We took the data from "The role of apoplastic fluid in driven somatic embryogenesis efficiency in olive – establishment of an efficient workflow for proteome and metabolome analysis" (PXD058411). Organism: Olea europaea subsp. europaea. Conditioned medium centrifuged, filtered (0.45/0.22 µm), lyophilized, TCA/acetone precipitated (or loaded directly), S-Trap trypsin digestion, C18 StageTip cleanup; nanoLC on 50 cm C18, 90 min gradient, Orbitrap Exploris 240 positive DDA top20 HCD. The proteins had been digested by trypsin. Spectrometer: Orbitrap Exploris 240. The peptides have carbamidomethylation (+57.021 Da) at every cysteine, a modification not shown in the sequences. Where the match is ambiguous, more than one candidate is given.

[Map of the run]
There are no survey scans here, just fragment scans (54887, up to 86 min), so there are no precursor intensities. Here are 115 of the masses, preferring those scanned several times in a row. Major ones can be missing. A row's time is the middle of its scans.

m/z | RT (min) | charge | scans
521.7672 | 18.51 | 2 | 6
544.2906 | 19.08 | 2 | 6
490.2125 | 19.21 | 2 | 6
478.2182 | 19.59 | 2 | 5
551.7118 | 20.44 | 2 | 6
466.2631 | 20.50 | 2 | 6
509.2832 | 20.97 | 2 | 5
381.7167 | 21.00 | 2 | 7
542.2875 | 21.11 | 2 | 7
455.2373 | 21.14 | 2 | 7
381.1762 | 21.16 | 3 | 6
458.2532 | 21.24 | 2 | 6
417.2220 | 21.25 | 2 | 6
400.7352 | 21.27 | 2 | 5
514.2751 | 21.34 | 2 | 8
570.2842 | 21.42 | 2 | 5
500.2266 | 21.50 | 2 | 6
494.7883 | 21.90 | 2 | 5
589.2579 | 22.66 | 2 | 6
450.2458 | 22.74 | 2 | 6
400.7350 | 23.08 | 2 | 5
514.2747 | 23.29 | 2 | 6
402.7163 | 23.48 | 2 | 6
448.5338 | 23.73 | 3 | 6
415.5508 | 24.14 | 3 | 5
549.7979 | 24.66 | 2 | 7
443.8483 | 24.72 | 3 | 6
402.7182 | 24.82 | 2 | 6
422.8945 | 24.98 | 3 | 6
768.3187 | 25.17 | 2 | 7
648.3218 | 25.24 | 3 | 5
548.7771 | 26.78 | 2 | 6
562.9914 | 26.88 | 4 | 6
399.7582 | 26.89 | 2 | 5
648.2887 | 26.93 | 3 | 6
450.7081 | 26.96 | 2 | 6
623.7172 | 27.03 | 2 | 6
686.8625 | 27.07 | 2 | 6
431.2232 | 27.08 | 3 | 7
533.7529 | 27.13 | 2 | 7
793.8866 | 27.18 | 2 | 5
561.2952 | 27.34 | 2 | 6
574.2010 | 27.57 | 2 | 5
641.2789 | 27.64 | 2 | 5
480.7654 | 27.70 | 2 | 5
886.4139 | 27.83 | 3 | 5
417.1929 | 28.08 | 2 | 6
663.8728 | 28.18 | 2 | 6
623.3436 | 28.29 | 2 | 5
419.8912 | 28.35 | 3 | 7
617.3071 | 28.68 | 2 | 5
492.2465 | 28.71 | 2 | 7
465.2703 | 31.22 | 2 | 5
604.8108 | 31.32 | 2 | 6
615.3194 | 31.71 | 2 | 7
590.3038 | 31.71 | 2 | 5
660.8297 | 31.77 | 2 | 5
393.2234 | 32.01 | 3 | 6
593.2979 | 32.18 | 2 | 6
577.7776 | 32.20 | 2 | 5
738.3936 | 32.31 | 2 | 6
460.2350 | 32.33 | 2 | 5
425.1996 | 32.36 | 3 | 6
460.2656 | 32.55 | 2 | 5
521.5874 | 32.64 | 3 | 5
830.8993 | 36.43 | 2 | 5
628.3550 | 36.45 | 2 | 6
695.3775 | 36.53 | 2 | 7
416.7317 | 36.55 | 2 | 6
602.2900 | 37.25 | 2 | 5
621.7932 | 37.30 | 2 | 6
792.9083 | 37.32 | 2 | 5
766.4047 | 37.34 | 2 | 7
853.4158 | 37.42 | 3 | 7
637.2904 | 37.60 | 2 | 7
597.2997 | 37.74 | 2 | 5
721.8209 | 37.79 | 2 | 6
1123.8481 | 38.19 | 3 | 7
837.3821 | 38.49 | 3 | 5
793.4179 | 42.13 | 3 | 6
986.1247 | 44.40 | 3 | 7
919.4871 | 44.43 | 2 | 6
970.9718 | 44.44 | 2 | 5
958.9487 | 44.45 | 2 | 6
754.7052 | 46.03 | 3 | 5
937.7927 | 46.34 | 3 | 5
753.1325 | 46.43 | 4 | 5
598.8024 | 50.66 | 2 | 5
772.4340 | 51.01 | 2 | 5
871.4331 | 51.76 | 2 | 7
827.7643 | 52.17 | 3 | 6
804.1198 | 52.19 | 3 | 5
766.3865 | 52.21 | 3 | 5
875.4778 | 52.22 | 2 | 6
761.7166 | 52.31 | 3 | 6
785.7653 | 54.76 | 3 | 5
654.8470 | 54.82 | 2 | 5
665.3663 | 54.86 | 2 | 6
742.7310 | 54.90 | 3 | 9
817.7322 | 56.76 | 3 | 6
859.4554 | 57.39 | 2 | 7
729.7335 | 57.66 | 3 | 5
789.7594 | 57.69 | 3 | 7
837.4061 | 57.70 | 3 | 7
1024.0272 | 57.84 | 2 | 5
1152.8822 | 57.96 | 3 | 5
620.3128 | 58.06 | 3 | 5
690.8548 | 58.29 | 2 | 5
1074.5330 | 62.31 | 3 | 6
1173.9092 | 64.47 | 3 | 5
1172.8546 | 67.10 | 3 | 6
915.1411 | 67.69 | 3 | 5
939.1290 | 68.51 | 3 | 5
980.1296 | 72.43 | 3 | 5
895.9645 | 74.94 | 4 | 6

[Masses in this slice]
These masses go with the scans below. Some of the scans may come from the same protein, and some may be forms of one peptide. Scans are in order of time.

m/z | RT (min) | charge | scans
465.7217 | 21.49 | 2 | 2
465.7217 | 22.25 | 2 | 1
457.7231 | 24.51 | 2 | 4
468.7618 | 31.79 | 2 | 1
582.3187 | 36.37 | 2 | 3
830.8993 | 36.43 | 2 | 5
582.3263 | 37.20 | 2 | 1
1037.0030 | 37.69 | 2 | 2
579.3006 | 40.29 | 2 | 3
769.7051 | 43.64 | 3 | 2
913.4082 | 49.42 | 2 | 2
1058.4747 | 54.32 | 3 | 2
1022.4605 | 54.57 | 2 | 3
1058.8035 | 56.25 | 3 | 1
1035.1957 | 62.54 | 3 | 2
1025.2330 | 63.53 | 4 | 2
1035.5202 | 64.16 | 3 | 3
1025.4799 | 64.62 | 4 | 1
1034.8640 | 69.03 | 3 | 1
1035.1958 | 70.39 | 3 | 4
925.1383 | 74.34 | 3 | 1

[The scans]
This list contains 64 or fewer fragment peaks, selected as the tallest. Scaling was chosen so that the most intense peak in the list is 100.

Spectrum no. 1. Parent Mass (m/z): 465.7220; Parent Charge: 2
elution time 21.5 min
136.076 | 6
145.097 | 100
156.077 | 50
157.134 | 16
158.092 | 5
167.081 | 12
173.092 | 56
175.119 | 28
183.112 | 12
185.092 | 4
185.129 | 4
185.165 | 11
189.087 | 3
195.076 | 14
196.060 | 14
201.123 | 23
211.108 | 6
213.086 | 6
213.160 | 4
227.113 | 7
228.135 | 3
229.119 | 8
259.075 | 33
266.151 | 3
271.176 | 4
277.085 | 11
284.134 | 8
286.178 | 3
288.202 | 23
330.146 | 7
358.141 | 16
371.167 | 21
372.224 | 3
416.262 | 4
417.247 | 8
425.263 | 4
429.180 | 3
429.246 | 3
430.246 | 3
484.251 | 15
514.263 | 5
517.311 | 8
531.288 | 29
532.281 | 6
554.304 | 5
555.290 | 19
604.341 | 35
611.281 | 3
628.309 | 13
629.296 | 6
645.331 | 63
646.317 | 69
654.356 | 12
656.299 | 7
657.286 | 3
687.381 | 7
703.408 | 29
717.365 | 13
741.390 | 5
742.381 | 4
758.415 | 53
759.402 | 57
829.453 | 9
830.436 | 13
Peak identities: 156.077: y1, 227.113: y2, 284.134: y3, 371.167: y4, 484.251: y5, 555.290: y6, 654.356: y7, 277.085: b2, 213.086: b2-CH4SO, 259.075: b2-H2O, 358.141: b3-H2O, 429.180: b4-H2O, 629.296: b6-H2O
Ranked matches:
- EM[+15.9949]VALSGAH (confidence 99%)
Source protein: peroxidase (OLEA9_A024386, A0A8S0U1J7)

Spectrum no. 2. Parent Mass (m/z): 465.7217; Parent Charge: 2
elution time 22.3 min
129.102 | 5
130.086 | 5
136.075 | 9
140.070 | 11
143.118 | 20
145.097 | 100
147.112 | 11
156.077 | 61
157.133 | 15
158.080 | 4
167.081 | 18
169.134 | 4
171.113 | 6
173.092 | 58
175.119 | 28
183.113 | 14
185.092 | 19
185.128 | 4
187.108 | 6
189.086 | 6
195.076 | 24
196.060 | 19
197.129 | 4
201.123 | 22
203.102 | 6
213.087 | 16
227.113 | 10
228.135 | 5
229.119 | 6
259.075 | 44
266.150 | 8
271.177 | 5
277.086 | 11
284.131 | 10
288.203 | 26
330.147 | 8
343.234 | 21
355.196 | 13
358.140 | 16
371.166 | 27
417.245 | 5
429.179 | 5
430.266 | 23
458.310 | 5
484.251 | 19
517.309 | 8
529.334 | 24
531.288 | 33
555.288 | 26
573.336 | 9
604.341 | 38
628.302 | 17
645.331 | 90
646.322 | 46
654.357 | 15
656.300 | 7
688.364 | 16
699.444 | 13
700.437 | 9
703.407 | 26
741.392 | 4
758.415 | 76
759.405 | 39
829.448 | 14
The same precursor as scan 1. Recurring here: that scan's b2, y1, y2, y3, y4, y5, y6 and y7.
Peak identities: 156.077: y1, 227.113: y2, 284.131: y3, 371.166: y4, 484.251: y5, 555.288: y6, 654.357: y7, 277.086: b2, 213.087: b2-CH4SO, 259.075: b2-H2O, 358.140: b3-H2O, 429.179: b4-H2O
Ranked matches:
- EM[+15.9949]VALSGAH (confidence 99%)
Source protein: peroxidase (OLEA9_A024386, A0A8S0U1J7)

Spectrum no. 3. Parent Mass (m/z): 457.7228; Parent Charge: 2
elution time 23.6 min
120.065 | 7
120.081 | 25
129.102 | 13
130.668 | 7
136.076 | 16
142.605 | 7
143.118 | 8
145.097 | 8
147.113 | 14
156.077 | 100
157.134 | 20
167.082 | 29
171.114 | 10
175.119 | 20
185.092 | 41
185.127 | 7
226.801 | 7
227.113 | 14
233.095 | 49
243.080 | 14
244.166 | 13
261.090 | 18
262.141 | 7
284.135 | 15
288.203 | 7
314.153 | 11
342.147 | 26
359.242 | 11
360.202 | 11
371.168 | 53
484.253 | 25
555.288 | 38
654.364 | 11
Against scan 2, this peptide measures about 16.00 Da lighter. The peaks in common include that scan's y1, y2, y3, y4, y5 and y6. Shifted by that mass: that scan's b2 to 261.090.
Peak identities: 156.077: y1, 227.113: y2, 284.135: y3, 371.168: y4, 484.253: y5, 555.288: y6, 261.090: b2, 243.080: b2-H2O, 342.147: b3-H2O, 233.095: a2, 143.118: int(VA-CO), 157.134: int(AL-CO), 171.114: int(VA), 185.127: int(AL)
Ranked matches:
- EMVALSGAH (confidence 99%)
Source protein: peroxidase (OLEA9_A024386, A0A8S0U1J7)

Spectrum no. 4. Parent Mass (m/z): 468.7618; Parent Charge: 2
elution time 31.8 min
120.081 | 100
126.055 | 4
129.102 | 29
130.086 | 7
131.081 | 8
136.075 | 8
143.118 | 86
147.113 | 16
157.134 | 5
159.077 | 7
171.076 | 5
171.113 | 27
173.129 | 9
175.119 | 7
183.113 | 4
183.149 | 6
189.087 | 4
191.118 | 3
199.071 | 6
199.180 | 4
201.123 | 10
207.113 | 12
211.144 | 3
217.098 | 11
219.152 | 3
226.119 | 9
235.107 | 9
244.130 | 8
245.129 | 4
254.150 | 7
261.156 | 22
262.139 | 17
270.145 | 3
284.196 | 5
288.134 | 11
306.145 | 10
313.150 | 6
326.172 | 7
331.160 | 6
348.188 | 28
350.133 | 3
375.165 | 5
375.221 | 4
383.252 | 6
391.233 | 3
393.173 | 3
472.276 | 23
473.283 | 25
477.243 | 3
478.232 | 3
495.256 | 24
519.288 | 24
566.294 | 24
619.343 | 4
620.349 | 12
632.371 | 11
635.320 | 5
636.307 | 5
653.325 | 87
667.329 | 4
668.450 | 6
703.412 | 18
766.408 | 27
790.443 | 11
Peak identities: 147.113: y1, 261.156: y2, 348.188: y3, 495.256: y4, 566.294: y5, 653.325: y6, 766.408: y7, 171.113: b2, 284.196: b3, 129.102: y1-H2O, 130.086: y1-NH3, 244.130: y2-NH3, 331.160: y3-NH3, 477.243: y4-H2O, 478.232: y4-NH3, 635.320: y6-H2O, 143.118: a2, 131.081: int(SA-CO), 159.077: int(SA), 173.129: int(IS-CO), 183.113: int(IS-H2O), 201.123: int(IS), 207.113: int(FS-CO), 217.098: int(FS-H2O), 235.107: int(FS), 288.134: int(SAF-H2O), 306.145: int(SAF), 393.173: int(SAFS), 120.081: immonium F
Ranked matches:
- GLISAFSNK (confidence 99%)
Source protein: peroxidase (OLEA9_A024386, A0A8S0U1J7)

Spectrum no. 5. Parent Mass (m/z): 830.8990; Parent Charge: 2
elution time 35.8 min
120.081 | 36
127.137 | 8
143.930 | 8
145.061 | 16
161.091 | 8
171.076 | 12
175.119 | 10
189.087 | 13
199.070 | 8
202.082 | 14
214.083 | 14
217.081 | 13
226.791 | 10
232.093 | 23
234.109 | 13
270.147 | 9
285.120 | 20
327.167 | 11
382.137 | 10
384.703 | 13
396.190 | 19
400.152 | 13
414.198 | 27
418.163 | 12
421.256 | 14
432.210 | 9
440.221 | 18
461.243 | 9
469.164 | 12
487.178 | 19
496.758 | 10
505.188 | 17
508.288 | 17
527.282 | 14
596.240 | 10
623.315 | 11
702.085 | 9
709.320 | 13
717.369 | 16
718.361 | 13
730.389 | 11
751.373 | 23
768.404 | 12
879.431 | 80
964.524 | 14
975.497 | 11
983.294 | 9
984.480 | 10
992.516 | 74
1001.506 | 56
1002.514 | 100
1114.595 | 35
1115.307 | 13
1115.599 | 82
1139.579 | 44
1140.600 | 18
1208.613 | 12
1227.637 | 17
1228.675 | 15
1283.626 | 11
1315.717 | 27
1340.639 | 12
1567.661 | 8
Peak identities: 234.109: y2, 421.256: b4, 508.288: b5, 623.315: b6, 751.373: b7, 879.431: b8, 440.221: b8 2+, 992.516: b9, 496.758: b9 2+, 1139.579: b10, 217.081: y2-NH3, 505.188: y6-NH3, 975.497: b9-NH3, 1208.613: b11-H2O, 964.524: a9, 202.082: int(SGG), 120.081: immonium F
Ranked matches:
- GLLHSDQQLFSGGSTN (confidence 99%)
Source protein: peroxidase (OLEA9_A024386, A0A8S0U1J7)

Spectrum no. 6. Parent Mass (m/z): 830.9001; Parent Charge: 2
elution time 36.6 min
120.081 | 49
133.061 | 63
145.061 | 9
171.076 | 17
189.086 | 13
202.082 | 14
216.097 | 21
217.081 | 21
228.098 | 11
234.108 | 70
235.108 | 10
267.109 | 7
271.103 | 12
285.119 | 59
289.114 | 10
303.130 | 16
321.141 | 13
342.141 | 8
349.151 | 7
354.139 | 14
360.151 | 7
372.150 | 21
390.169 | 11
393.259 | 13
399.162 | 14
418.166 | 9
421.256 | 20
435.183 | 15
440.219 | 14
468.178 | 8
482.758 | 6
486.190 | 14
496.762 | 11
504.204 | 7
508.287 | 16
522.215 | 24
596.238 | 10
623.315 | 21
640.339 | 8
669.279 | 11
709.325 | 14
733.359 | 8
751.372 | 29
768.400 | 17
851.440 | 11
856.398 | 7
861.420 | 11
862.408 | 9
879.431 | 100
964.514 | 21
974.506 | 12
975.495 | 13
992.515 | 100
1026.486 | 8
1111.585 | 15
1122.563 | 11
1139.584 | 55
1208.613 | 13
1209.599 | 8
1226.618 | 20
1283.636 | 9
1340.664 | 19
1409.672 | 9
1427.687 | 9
The same precursor as scan 5. The peaks in common include scan 5's b6, b7, b8, b8 2+, b9, b9 2+, b10 and y2.
Peak identities: 133.061: y1, 234.108: y2, 321.141: y3, 435.183: y5, 522.215: y6, 669.279: y7, 421.256: b4, 508.287: b5, 623.315: b6, 751.372: b7, 879.431: b8, 440.219: b8 2+, 992.515: b9, 496.762: b9 2+, 1139.584: b10, 1226.618: b11, 1283.636: b12, 1340.664: b13, 1427.687: b14, 216.097: y2-H2O, 217.081: y2-NH3, 303.130: y3-H2O, 360.151: y4-H2O, 504.204: y6-H2O, 733.359: b7-H2O, 861.420: b8-H2O, 862.408: b8-NH3, 974.506: b9-H2O, 975.495: b9-NH3, 1122.563: b10-NH3, 1208.613: b11-H2O, 1209.599: b11-NH3, 1409.672: b14-H2O, 393.259: a4, 851.440: a8, 964.514: a9, 1111.585: a10, 145.061: int(SG), 171.076: int(ST-H2O), 189.086: int(ST), 202.082: int(SGG), 235.108: int(FS), 289.114: int(SGGS), 349.151: int(FSGG), 372.150: int(DQQ), 120.081: immonium F
Ranked matches:
- GLLHSDQQLFSGGSTN (confidence 99%)
Source protein: peroxidase (OLEA9_A024386, A0A8S0U1J7)

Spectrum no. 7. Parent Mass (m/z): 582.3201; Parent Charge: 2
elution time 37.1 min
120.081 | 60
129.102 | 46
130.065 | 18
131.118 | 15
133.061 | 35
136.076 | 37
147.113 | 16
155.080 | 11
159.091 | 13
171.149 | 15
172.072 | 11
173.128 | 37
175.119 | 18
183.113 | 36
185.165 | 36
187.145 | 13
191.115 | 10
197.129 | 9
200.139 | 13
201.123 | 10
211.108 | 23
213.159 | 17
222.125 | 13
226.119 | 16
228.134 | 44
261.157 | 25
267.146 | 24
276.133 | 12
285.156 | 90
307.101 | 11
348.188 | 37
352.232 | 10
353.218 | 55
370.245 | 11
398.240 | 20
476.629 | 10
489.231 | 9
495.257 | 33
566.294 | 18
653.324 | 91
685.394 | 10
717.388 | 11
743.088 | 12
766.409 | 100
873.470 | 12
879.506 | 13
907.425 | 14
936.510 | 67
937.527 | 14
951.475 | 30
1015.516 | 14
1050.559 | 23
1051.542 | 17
Against scan 4, this peptide measures about 227.12 Da heavier. Shared peaks include that scan's y1, y2, y3, y4, y5, y6 and y7.
Peak identities: 147.113: y1, 261.157: y2, 348.188: y3, 495.257: y4, 566.294: y5, 653.324: y6, 766.409: y7, 936.510: y9, 1050.559: y10, 228.134: b2, 285.156: b3, 398.240: b4, 129.102: y1-H2O, 211.108: b2-NH3, 267.146: b3-H2O, 200.139: a2, 370.245: a4, 172.072: int(NG), 173.128: int(IS-CO), 183.113: int(IS-H2O), 201.123: int(IS), 120.081: immonium F
Ranked matches:
- LNGLISAFSNK (confidence 90%)
Source protein: peroxidase (OLEA9_A024386, A0A8S0U1J7)

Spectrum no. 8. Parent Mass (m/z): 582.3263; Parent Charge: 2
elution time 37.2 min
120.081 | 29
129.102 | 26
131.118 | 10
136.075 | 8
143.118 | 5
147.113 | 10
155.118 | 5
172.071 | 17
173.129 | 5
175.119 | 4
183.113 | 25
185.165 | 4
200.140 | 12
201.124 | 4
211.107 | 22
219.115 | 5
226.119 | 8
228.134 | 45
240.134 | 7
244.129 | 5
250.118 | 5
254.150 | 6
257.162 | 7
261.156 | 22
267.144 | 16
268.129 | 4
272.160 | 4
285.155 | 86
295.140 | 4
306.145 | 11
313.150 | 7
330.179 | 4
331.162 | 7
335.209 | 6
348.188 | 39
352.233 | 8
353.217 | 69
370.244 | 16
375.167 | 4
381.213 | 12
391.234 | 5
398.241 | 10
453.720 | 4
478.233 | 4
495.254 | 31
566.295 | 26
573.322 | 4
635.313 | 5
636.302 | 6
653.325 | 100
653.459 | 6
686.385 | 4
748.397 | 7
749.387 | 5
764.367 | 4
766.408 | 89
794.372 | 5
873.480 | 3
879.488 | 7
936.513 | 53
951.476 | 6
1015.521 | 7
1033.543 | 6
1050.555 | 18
The same precursor as scan 7 and at about the same time. Recurring here: that scan's y2, y3, y4, y5, y6, y7, y9 and y10.
Peak identities: 147.113: y1, 261.156: y2, 348.188: y3, 495.254: y4, 566.295: y5, 653.325: y6, 766.408: y7, 879.488: y8, 936.513: y9, 1050.555: y10, 228.134: b2, 285.155: b3, 398.241: b4, 129.102: y1-H2O, 244.129: y2-NH3, 330.179: y3-H2O, 331.162: y3-NH3, 478.233: y4-NH3, 635.313: y6-H2O, 636.302: y6-NH3, 748.397: y7-H2O, 749.387: y7-NH3, 211.107: b2-NH3, 267.144: b3-H2O, 268.129: b3-NH3, 381.213: b4-NH3, 200.140: a2, 257.162: a3, 370.244: a4, 573.322: parent-H2O 2+, 172.071: int(NG), 173.129: int(IS-CO), 183.113: int(IS-H2O), 201.124: int(IS), 254.150: int(ISA-H2O), 272.160: int(ISA), 306.145: int(SAF), 120.081: immonium F
Ranked matches:
- LNGLISAFSNK (confidence 99%)
Source protein: peroxidase (OLEA9_A024386, A0A8S0U1J7)

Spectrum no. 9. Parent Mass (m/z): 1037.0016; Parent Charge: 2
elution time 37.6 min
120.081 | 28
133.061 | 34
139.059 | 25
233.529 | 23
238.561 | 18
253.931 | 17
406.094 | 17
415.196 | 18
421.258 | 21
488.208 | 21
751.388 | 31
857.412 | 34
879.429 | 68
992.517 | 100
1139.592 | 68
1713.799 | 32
Against scan 6, this peptide measures about 412.20 Da heavier. The peaks in common include scan 6's b4, b7, b8, b9, b10 and y1.
Peak identities: 133.061: y1, 421.258: b4, 751.388: b7, 879.429: b8, 992.517: b9, 1139.592: b10, 1713.799: b17, 857.412: b17 2+, 415.196: int(TNAQ), 120.081: immonium F
Ranked matches:
- GLLHSDQQLFSGGSTNAQVN (confidence 90%)
Source protein: peroxidase (OLEA9_A024386, A0A8S0U1J7)

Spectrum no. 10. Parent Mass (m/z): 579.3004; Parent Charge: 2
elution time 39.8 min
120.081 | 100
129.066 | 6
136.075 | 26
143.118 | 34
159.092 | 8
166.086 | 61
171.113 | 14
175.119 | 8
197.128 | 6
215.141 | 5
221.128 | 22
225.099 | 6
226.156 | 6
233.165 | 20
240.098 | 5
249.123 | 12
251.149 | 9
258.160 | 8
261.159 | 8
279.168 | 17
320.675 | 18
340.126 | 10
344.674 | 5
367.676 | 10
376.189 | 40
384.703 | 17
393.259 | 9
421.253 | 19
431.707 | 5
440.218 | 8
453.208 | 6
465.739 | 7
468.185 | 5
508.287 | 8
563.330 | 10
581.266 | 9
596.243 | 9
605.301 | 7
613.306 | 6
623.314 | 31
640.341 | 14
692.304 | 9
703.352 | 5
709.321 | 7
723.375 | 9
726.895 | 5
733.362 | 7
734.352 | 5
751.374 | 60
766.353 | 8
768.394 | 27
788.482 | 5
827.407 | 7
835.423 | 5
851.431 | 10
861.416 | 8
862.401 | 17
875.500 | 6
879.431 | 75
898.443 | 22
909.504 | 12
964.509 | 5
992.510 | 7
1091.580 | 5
Against scan 5, this peptide measures about 503.20 Da lighter. Recurring here: that scan's b4, b5, b6, b7, b8, b8 2+ and b9.
Peak identities: 166.086: y1, 279.168: y2, 171.113: b2, 421.253: b4, 508.287: b5, 623.314: b6, 751.374: b7, 376.189: b7 2+, 879.431: b8, 440.218: b8 2+, 992.510: b9, 261.159: y2-H2O, 605.301: b6-H2O, 733.362: b7-H2O, 734.352: b7-NH3, 367.676: b7-NH3 2+, 861.416: b8-H2O, 862.401: b8-NH3, 431.707: b8-NH3 2+, 143.118: a2, 393.259: a4, 723.375: a7, 851.431: a8, 225.099: int(HS), 251.149: int(LH), 340.126: int(HSD), 453.208: int(LHSD), 468.185: int(HSDQ), 120.081: immonium F
Ranked matches:
- GLLHSDQQLF (confidence 99%)
Source protein: peroxidase (OLEA9_A024386, A0A8S0U1J7)

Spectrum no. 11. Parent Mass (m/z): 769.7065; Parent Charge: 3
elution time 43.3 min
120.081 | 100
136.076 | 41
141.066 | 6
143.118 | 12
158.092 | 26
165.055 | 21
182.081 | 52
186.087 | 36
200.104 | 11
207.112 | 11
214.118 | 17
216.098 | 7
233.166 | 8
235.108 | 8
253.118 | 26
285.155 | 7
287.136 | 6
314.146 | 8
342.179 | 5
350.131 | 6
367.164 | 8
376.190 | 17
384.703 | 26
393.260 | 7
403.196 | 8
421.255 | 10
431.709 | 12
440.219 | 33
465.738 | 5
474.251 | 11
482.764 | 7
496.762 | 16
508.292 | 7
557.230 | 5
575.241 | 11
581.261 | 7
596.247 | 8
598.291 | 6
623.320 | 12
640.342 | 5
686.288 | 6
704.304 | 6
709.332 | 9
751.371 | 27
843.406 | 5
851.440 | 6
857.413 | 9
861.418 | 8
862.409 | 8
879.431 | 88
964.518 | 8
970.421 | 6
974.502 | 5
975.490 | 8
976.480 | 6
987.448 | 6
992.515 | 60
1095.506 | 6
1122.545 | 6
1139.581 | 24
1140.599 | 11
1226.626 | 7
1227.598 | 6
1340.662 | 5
Compared with scan 9, the neutral mass is about 234.11 Da heavier. Recurring here: scan 9's b4, b7, b8, b9, b10 and b17 2+. Moved by the same mass: that scan's y1 to 367.164 (y3 here).
Peak identities: 182.081: y1, 253.118: y2, 367.164: y3, 421.255: b4, 508.292: b5, 623.320: b6, 751.371: b7, 376.190: b7 2+, 879.431: b8, 440.219: b8 2+, 992.515: b9, 496.762: b9 2+, 1139.581: b10, 1226.626: b11, 1340.662: b13, 857.413: b17 2+, 235.108: y2-H2O, 350.131: y3-NH3, 861.418: b8-H2O, 862.409: b8-NH3, 431.709: b8-NH3 2+, 974.502: b9-H2O, 975.490: b9-NH3, 1122.545: b10-NH3, 143.118: a2, 393.260: a4, 851.440: a8, 964.518: a9, 158.092: int(NA-CO), 186.087: int(NA), 200.104: int(AQ), 214.118: int(VN), 216.098: int(TN), 285.155: int(VNA), 287.136: int(TNA), 314.146: int(NAQ), 342.179: int(QVN), 120.081: immonium F, 136.076: immonium Y
Ranked matches:
- GLLHSDQQLFSGGSTNAQVNAY (confidence 99%)
Source protein: peroxidase (OLEA9_A024386, A0A8S0U1J7)

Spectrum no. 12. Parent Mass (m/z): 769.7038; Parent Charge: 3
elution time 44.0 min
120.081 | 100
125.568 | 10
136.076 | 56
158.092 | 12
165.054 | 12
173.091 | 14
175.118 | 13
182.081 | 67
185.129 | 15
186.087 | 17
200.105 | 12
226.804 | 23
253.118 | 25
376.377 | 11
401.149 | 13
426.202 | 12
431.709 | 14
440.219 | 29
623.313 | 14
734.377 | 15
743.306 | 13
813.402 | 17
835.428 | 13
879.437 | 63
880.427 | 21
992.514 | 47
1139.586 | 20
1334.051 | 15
Same precursor as scan 11. Shared peaks include scan 11's b6, b8, b8 2+, b9, b10, y1 and y2.
Peak identities: 182.081: y1, 253.118: y2, 623.313: b6, 879.437: b8, 440.219: b8 2+, 992.514: b9, 1139.586: b10, 431.709: b8-NH3 2+, 158.092: int(NA-CO), 186.087: int(NA), 120.081: immonium F, 136.076: immonium Y
Ranked matches:
- GLLHSDQQLFSGGSTNAQVNAY (confidence 90%)
Source protein: peroxidase (OLEA9_A024386, A0A8S0U1J7)

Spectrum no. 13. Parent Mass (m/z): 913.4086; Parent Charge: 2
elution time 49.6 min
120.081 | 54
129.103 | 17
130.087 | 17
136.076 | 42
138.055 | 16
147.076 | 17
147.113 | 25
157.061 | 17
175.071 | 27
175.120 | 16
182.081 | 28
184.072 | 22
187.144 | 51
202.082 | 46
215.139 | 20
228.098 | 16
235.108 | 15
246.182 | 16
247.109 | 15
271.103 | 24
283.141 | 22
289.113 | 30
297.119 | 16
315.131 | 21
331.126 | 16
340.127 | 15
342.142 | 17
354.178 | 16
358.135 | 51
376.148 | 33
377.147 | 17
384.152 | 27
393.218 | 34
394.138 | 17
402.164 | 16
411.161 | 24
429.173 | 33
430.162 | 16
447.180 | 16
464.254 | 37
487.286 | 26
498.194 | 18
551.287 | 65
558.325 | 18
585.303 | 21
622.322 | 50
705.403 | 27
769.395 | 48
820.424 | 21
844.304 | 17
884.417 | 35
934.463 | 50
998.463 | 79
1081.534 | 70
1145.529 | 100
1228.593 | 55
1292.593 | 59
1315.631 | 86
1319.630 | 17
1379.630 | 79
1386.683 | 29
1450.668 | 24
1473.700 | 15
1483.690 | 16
Peak identities: 147.113: y1, 246.182: y2, 393.218: y3, 464.254: y4, 551.287: y5, 622.322: y6, 769.395: y7, 884.417: y8, 998.463: y9, 1145.529: y10, 1292.593: y11, 1379.630: y12, 1450.668: y13, 175.071: b2, 289.113: b3, 376.148: b4, 447.180: b5, 129.103: y1-H2O, 130.087: y1-NH3, 487.286: y5-CH4SO, 558.325: y6-CH4SO, 820.424: y8-CH4SO, 934.463: y9-CH4SO, 1081.534: y10-CH4SO, 1228.593: y11-CH4SO, 1315.631: y12-CH4SO, 1473.700: y14-CH4SO, 157.061: b2-H2O, 271.103: b3-H2O, 358.135: b4-H2O, 429.173: b5-H2O, 430.162: b5-NH3, 147.076: a2, 184.072: int(SN-H2O), 202.082: int(SN), 235.108: int(SF), 247.109: int(M[+15.9949]V), 377.147: int(FND), 120.081: immonium F
Ranked matches:
- SSNSASFFNDFASAM[+15.9949]VK (confidence 99%)
Source protein: peroxidase (OLEA9_A024386, A0A8S0U1J7)

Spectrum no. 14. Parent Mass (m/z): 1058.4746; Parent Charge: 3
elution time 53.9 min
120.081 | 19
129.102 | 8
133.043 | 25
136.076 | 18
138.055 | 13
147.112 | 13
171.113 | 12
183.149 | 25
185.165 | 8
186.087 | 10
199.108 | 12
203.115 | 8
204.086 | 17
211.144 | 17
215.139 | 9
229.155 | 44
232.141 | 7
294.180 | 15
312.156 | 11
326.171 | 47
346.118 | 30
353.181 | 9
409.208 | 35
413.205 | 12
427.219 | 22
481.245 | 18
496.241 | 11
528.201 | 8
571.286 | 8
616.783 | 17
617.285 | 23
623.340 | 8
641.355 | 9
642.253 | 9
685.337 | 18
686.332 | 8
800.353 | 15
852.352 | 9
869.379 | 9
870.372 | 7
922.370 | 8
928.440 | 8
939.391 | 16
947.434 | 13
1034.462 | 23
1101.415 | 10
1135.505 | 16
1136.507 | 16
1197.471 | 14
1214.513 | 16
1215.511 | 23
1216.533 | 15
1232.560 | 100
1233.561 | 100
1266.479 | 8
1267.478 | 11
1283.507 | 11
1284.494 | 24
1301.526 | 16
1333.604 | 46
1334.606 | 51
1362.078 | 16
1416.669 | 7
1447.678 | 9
Peak identities: 147.112: y1, 294.180: y2, 571.286: y4, 685.337: y5, 800.353: y6, 947.434: y7, 1034.462: y8, 1135.505: y9, 1232.560: y10, 616.783: y10 2+, 1333.604: y11, 186.087: b2, 346.118: b3, 1101.415: b11, 1301.526: b13, 129.102: y1-H2O, 1215.511: y10-NH3, 928.440: y16-NH3 2+, 1197.471: b12-NH3, 1283.507: b13-H2O, 1284.494: b13-NH3, 326.171: int(PLD), 413.205: int(SPLD), 427.219: int(PLDT), 528.201: int(PNSGGD), 641.355: int(PLDTLT), 120.081: immonium F, 133.043: immonium C(cam), 136.076: immonium Y, 617.285: y10 2+ iso1, 1136.507: y9 iso1, 1233.561: y10 iso1, 1334.606: y11 iso1
Ranked matches:
- ANCPNSGGDNNLSPLDTLTPTSFDNNYFK (confidence 99%)
Source protein: peroxidase (OLEA9_A024386, A0A8S0U1J7)

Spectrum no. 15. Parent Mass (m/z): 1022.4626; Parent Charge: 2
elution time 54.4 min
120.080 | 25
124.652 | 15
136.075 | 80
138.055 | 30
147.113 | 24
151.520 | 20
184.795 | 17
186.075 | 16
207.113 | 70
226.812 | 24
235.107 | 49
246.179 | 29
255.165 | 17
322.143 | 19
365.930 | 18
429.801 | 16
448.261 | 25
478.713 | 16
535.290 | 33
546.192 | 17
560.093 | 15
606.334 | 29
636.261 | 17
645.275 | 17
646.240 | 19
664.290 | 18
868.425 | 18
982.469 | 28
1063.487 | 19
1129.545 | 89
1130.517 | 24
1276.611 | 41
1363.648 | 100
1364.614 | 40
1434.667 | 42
Against scan 13, this peptide measures about 218.11 Da heavier. The peaks in common include that scan's y1 and y2. Moved by the same mass: that scan's y10 to 1363.648 (y12 here).
Peak identities: 147.113: y1, 246.179: y2, 448.261: y4, 535.290: y5, 606.334: y6, 868.425: y8, 982.469: y9, 1129.545: y10, 1276.611: y11, 1363.648: y12, 1434.667: y13, 235.107: b2, 322.143: b3, 207.113: a2, 120.080: immonium F, 136.075: immonium Y
Ranked matches:
- AYSSNSASFFNDFASAMVK (confidence 99%)
Source protein: peroxidase (OLEA9_A024386, A0A8S0U1J7)

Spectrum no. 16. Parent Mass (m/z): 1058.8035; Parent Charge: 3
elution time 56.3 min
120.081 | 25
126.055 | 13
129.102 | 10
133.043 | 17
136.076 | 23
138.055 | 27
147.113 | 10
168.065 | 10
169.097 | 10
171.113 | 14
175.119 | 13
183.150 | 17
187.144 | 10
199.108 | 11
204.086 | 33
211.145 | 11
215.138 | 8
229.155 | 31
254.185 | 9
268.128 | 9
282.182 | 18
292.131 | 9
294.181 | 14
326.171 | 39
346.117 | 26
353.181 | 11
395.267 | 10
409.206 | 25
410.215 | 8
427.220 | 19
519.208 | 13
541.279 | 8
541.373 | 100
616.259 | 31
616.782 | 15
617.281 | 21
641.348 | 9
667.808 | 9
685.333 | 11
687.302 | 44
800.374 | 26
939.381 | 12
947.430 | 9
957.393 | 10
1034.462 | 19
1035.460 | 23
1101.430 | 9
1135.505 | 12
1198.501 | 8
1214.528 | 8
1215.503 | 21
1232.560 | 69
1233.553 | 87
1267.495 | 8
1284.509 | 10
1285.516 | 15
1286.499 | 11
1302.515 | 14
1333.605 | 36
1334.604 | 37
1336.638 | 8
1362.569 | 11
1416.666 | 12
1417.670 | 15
Peak identities: 147.113: y1, 294.181: y2, 685.333: y5, 947.430: y7, 1034.462: y8, 1135.505: y9, 1232.560: y10, 616.782: y10 2+, 1333.605: y11, 346.117: b3, 1302.515: b13, 129.102: y1-H2O, 326.171: int(PLD), 427.220: int(PLDT), 641.348: int(PLDTLT), 120.081: immonium F, 133.043: immonium C(cam), 136.076: immonium Y, 617.281: y10 2+ iso1, 1035.460: y8 iso1, 1233.553: y10 iso1, 1334.604: y11 iso1
Ranked matches:
- ANCPNSGGDN[+0.9840]NLSPLDTLTPTSFDNNYFK (confidence 35%)
- ANCPNSGGDNN[+0.9840]LSPLDTLTPTSFDNNYFK (confidence 25%)
- ANCPN[+0.9840]SGGDNNLSPLDTLTPTSFDNNYFK (confidence 25%)
Source protein: peroxidase (OLEA9_A024386, A0A8S0U1J7)

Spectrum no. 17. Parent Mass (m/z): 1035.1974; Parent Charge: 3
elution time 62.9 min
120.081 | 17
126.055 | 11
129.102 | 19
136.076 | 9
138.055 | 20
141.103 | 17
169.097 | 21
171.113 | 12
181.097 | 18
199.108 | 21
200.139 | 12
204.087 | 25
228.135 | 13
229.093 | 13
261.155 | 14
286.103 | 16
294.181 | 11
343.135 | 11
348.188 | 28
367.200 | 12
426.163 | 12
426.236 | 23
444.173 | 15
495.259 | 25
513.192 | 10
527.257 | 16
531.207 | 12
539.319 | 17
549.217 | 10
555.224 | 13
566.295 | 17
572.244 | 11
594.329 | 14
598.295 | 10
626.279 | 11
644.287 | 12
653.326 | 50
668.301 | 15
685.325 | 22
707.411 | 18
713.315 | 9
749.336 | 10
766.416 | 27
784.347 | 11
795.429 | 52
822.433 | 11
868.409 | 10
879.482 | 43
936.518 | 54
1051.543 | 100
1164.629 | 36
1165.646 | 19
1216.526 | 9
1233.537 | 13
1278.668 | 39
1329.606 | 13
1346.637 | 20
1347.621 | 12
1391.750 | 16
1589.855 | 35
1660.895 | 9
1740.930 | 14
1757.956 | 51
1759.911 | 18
Against scan 8, this peptide measures about 1939.93 Da heavier. Shared peaks include scan 8's y2, y3, y4, y5, y6, y7, y8 and y9.
Peak identities: 261.155: y2, 348.188: y3, 495.259: y4, 566.295: y5, 653.326: y6, 766.416: y7, 879.482: y8, 936.518: y9, 1051.543: y10, 1164.629: y11, 1278.668: y12, 1391.750: y13, 1589.855: y15, 795.429: y15 2+, 1660.895: y16, 1757.956: y17, 549.217: b6, 749.336: b8, 1233.537: b13, 1346.637: b14, 129.102: y1-H2O, 822.433: y16-NH3 2+, 1740.930: y17-NH3, 286.103: b3-H2O, 444.173: b5-H2O, 531.207: b6-H2O, 644.287: b7-H2O, 1216.526: b13-NH3, 1329.606: b14-NH3, 141.103: int(PA-CO), 169.097: int(PA), 171.113: int(GL), 181.097: int(PT-H2O), 199.108: int(PT), 200.139: int(NI-CO), 228.135: int(NI), 229.093: int(NN), 343.135: int(NNN), 367.200: int(PAPT), 426.236: int(PTLN), 539.319: int(PTLNL), 594.329: int(PAPTLN), 120.081: immonium F
Ranked matches:
- DSTSASLSAANNNIPAPTLNLN[+0.9840]GLISAFSNK (confidence 99%)
Source protein: peroxidase (OLEA9_A024386, A0A8S0U1J7)

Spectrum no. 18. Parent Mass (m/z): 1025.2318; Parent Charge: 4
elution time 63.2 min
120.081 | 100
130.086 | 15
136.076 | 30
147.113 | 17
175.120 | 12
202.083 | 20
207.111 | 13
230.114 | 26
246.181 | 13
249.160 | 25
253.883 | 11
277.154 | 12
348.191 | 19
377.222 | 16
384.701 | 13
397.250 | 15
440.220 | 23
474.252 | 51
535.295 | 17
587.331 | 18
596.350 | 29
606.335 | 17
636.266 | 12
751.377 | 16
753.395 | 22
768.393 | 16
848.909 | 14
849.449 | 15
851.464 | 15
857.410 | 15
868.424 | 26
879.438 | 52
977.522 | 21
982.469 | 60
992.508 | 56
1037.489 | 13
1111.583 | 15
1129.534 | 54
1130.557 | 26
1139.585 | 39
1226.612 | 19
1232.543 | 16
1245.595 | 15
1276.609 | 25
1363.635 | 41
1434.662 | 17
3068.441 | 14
Relative to scan 11, this peptide measures about 1790.80 Da heavier. Shared peaks include that scan's b7, b8, b8 2+, b9, b10, b11 and b17 2+.
Peak identities: 147.113: y1, 246.181: y2, 377.222: y3, 535.295: y5, 606.335: y6, 753.395: y7, 868.424: y8, 982.469: y9, 1129.534: y10, 1276.609: y11, 1363.635: y12, 1434.662: y13, 751.377: b7, 879.438: b8, 440.220: b8 2+, 992.508: b9, 1139.585: b10, 1226.612: b11, 857.410: b17 2+, 130.086: y1-NH3, 848.909: b17-NH3 2+, 1111.583: a10, 202.083: int(SN), 230.114: int(ASA), 348.191: int(LFS), 120.081: immonium F, 136.076: immonium Y
Ranked matches:
- GLLHSDQQLFSGGSTNAQVNAYSSNSASFFNDFASAMVK (confidence 90%)
Source protein: peroxidase (OLEA9_A024386, A0A8S0U1J7)

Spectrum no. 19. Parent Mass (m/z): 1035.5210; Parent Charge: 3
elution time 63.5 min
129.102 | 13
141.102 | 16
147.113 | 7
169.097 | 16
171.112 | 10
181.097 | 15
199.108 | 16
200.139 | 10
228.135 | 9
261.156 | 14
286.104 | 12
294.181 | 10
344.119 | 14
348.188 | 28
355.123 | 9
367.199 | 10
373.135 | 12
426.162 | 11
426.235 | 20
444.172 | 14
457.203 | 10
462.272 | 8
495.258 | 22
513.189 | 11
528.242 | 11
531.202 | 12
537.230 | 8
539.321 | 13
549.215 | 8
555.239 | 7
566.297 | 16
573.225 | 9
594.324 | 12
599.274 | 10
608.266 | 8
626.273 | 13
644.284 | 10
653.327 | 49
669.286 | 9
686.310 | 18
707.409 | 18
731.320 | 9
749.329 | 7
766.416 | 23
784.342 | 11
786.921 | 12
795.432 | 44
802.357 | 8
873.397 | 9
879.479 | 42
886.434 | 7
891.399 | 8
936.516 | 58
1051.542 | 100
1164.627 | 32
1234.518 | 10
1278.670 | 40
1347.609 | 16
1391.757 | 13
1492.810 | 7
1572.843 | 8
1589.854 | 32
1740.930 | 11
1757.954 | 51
Peak identities: 147.113: y1, 261.156: y2, 348.188: y3, 495.258: y4, 566.297: y5, 653.327: y6, 766.416: y7, 936.516: y9, 1051.542: y10, 1164.627: y11, 1278.670: y12, 1391.757: y13, 1492.810: y14, 1589.854: y15, 795.432: y15 2+, 1757.954: y17, 549.215: b6, 749.329: b8, 891.399: b10, 129.102: y1-H2O, 1572.843: y15-NH3, 786.921: y15-NH3 2+, 1740.930: y17-NH3, 286.104: b3-H2O, 373.135: b4-H2O, 444.172: b5-H2O, 531.202: b6-H2O, 644.284: b7-H2O, 731.320: b8-H2O, 802.357: b9-H2O, 873.397: b10-H2O, 141.102: int(PA-CO), 169.097: int(PA), 171.112: int(GL), 181.097: int(PT-H2O), 199.108: int(PT), 200.139: int(NI-CO), 228.135: int(NI), 367.199: int(PAPT), 426.235: int(PTLN), 539.321: int(PTLNL), 594.324: int(PAPTLN)
Ranked matches:
- DSTSASLSAANNNIPAPTLNLN[+0.9840]GLISAFSNK via the M+1 peak (confidence 90%)
Source protein: peroxidase (OLEA9_A024386, A0A8S0U1J7)

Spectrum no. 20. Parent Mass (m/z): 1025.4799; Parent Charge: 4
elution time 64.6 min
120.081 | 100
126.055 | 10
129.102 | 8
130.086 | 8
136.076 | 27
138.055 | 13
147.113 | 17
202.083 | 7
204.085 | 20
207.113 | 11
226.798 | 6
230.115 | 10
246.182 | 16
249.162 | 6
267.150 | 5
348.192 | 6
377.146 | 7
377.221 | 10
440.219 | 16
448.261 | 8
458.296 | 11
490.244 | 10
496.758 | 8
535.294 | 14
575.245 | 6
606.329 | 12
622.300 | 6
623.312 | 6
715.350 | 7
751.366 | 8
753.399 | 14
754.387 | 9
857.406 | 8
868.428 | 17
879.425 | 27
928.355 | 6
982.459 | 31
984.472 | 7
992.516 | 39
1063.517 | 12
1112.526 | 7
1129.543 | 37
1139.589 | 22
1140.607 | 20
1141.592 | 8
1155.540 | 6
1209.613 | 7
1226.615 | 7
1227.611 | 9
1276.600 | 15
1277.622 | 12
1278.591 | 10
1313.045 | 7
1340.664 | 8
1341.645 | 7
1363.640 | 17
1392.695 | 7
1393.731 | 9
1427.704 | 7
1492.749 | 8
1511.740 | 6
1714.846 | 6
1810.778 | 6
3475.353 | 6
Peak identities: 147.113: y1, 246.182: y2, 377.221: y3, 448.261: y4, 535.294: y5, 606.329: y6, 753.399: y7, 868.428: y8, 982.459: y9, 1129.543: y10, 1276.600: y11, 1363.640: y12, 623.312: b6, 751.366: b7, 879.425: b8, 440.219: b8 2+, 992.516: b9, 496.758: b9 2+, 1139.589: b10, 1226.615: b11, 1340.664: b13, 1427.704: b14, 857.406: b17 2+, 1063.517: b21 2+, 129.102: y1-H2O, 130.086: y1-NH3, 1112.526: y10-NH3, 1209.613: b11-NH3, 1511.740: b15-NH3, 202.083: int(SN), 230.115: int(ASA), 348.192: int(LFS), 377.146: int(FND), 120.081: immonium F, 136.076: immonium Y, 1227.611: b11 iso1
Ranked matches:
- GLLHSDQQLFSGGSTNAQVNAYSSNSASFFNDFASAMVK via the M+1 peak (confidence 75%)
- GLLHSDQQLFSGGSTNAQVNAYSSN[+0.9840]SASFFNDFASAMVK (confidence 20%)
Either deamidation, or the instrument picked a heavier isotope.
Source protein: peroxidase (OLEA9_A024386, A0A8S0U1J7)

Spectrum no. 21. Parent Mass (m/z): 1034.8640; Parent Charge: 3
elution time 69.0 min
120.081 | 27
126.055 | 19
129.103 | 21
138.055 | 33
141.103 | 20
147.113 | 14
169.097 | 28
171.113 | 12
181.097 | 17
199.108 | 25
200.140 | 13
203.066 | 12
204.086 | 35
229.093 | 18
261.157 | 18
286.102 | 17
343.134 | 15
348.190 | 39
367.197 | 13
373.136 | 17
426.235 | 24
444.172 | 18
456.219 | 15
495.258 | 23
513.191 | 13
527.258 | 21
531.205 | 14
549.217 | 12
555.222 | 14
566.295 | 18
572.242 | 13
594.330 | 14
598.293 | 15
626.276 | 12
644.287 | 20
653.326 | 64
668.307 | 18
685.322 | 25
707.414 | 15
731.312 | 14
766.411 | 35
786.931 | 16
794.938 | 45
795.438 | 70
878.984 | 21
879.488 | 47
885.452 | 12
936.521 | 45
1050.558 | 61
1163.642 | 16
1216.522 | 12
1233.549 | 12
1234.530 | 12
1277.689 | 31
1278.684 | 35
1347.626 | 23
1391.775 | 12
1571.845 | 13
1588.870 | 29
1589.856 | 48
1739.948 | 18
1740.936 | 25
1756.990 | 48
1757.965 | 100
Relative to scan 17, this peptide measures about 1.00 Da lighter. The peaks in common include that scan's y2, y3, y4, y5, y6, y7, y8 and y9. Moved by the same mass, divided by the ion's charge: scan 17's y10 to 1050.558, y11 to 1163.642, y12 to 1277.689, y15 to 1588.870, y15 2+ to 794.938.
Peak identities: 147.113: y1, 261.157: y2, 348.190: y3, 495.258: y4, 566.295: y5, 653.326: y6, 766.411: y7, 879.488: y8, 936.521: y9, 1050.558: y10, 1163.642: y11, 1277.689: y12, 1588.870: y15, 794.938: y15 2+, 1756.990: y17, 878.984: y17 2+, 203.066: b2, 549.217: b6, 1233.549: b13, 129.103: y1-H2O, 1571.845: y15-NH3, 1739.948: y17-NH3, 286.102: b3-H2O, 373.136: b4-H2O, 444.172: b5-H2O, 531.205: b6-H2O, 644.287: b7-H2O, 731.312: b8-H2O, 1216.522: b13-NH3, 141.103: int(PA-CO), 169.097: int(PA), 171.113: int(GL), 181.097: int(PT-H2O), 199.108: int(PT), 229.093: int(NN), 367.197: int(PAPT), 426.235: int(PTLN), 456.219: int(NNNI), 594.330: int(PAPTLN), 120.081: immonium F, 795.438: y15 2+ iso1, 1278.684: y12 iso1, 1740.936: y17-NH3 iso1
Ranked matches:
- DSTSASLSAANNNIPAPTLNLNGLISAFSNK (confidence 99%)
Source protein: peroxidase (OLEA9_A024386, A0A8S0U1J7)

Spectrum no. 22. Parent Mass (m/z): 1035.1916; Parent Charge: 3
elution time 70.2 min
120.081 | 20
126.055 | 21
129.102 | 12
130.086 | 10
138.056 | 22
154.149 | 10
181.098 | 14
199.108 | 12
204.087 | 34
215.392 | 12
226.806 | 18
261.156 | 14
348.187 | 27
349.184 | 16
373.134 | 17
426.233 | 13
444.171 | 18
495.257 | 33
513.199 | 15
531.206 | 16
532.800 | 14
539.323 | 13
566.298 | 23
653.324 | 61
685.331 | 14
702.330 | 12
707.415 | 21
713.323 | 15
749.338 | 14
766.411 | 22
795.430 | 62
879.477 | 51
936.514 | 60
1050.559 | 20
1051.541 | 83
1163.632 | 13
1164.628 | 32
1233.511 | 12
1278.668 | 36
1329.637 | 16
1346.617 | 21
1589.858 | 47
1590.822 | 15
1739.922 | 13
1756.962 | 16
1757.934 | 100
Same precursor as scan 17, but 7 min later. Shared peaks include that scan's y7, y9, y10, y11, y12, y15, y15 2+ and y17.
Peak identities: 261.156: y2, 348.187: y3, 495.257: y4, 566.298: y5, 653.324: y6, 766.411: y7, 936.514: y9, 1051.541: y10, 1164.628: y11, 1278.668: y12, 1589.858: y15, 795.430: y15 2+, 1757.934: y17, 749.338: b8, 1346.617: b14, 129.102: y1-H2O, 130.086: y1-NH3, 1739.922: y17-H2O, 373.134: b4-H2O, 444.171: b5-H2O, 531.206: b6-H2O, 181.098: int(PT-H2O), 199.108: int(PT), 426.233: int(PTLN), 120.081: immonium F
Ranked matches:
- DSTSASLSAANNNIPAPTLNLN[+0.9840]GLISAFSNK (confidence 95%)
Source protein: peroxidase (OLEA9_A024386, A0A8S0U1J7)

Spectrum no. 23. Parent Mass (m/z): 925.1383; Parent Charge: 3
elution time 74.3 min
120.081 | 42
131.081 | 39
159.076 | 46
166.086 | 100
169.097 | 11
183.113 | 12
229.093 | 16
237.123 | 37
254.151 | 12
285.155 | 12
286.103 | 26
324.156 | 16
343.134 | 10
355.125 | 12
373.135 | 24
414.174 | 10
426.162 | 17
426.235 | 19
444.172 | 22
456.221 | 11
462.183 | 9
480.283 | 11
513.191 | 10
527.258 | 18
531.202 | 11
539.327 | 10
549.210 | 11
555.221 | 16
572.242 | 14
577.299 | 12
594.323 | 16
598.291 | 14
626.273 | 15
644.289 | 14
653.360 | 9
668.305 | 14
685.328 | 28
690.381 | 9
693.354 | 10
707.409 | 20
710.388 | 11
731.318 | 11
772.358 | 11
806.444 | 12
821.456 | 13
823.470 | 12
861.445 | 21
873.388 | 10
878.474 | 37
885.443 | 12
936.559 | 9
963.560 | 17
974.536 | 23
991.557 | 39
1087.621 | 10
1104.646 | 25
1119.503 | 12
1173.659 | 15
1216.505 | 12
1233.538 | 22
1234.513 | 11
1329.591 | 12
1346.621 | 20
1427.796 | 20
Compared with scan 21, the neutral mass is about 329.18 Da lighter. The peaks in common include scan 21's b6 and b13. Moved by the same mass: that scan's y4 to 166.086 (y1 here), y5 to 237.123 (y2 here), y6 to 324.156 (y3 here), y17 to 1427.796 (y14 here).
Peak identities: 166.086: y1, 237.123: y2, 324.156: y3, 1427.796: y14, 462.183: b5, 549.210: b6, 1119.503: b12, 1233.538: b13, 1346.621: b14, 286.103: b3-H2O, 373.135: b4-H2O, 444.172: b5-H2O, 531.202: b6-H2O, 644.289: b7-H2O, 731.318: b8-H2O, 873.388: b10-H2O, 1216.505: b13-NH3, 1329.591: b14-NH3, 285.155: int(LNG), 343.134: int(NNN), 414.174: int(ANNN), 426.235: int(PTLN), 456.221: int(NNNI), 480.283: int(PAPTL), 594.323: int(PAPTLN), 653.360: int(PTLNLN), 120.081: immonium F
Ranked matches:
- DSTSASLSAANNNIPAPTLNLNGLISAF (confidence 90%)
Source protein: peroxidase (OLEA9_A024386, A0A8S0U1J7)

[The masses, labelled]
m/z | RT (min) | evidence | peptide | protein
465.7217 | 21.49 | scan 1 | EM[+15.9949]VALSGAH | peroxidase (A0A8S0U1J7)
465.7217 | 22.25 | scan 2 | EM[+15.9949]VALSGAH | peroxidase (A0A8S0U1J7)
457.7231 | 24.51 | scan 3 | EMVALSGAH | peroxidase (A0A8S0U1J7)
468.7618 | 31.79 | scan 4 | GLISAFSNK | peroxidase (A0A8S0U1J7)
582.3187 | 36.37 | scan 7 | LNGLISAFSNK | peroxidase (A0A8S0U1J7)
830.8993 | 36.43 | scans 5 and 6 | GLLHSDQQLFSGGSTN | peroxidase (A0A8S0U1J7)
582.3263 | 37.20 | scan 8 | LNGLISAFSNK | peroxidase (A0A8S0U1J7)
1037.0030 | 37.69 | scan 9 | GLLHSDQQLFSGGSTNAQVN | peroxidase (A0A8S0U1J7)
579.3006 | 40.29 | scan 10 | GLLHSDQQLF | peroxidase (A0A8S0U1J7)
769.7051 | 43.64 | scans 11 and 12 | GLLHSDQQLFSGGSTNAQVNAY | peroxidase (A0A8S0U1J7)
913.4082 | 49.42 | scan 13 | SSNSASFFNDFASAM[+15.9949]VK | peroxidase (A0A8S0U1J7)
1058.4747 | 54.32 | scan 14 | ANCPNSGGDNNLSPLDTLTPTSFDNNYFK | peroxidase (A0A8S0U1J7)
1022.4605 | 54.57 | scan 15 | AYSSNSASFFNDFASAMVK | peroxidase (A0A8S0U1J7)
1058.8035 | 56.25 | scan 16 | ANCPNSGGDN[+0.9840]NLSPLDTLTPTSFDNNYFK (uncertain) | peroxidase (A0A8S0U1J7)
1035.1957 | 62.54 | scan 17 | DSTSASLSAANNNIPAPTLNLN[+0.9840]GLISAFSNK | peroxidase (A0A8S0U1J7)
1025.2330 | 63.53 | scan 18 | GLLHSDQQLFSGGSTNAQVNAYSSNSASFFNDFASAMVK | peroxidase (A0A8S0U1J7)
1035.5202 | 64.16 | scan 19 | DSTSASLSAANNNIPAPTLNLN[+0.9840]GLISAFSNK via the M+1 peak | peroxidase (A0A8S0U1J7)
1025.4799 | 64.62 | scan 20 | GLLHSDQQLFSGGSTNAQVNAYSSNSASFFNDFASAMVK via the M+1 peak (uncertain) | peroxidase (A0A8S0U1J7)
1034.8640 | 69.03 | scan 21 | DSTSASLSAANNNIPAPTLNLNGLISAFSNK | peroxidase (A0A8S0U1J7)
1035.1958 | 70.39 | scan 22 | DSTSASLSAANNNIPAPTLNLN[+0.9840]GLISAFSNK | peroxidase (A0A8S0U1J7)
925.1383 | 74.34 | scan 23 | DSTSASLSAANNNIPAPTLNLNGLISAF | peroxidase (A0A8S0U1J7)

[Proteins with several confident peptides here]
- Scans 1, 2, 3, 4, 5, 6, 7, 8, 9, 10, 11, 12, 13, 14, 15, 16, 17, 18, 19, 20, 21, 22 and 23: 13 peptides of peroxidase (OLEA9_A024386, A0A8S0U1J7). These scans cover residues 82-112, 118-126, 156-184 and 191-229 of its 251 residues.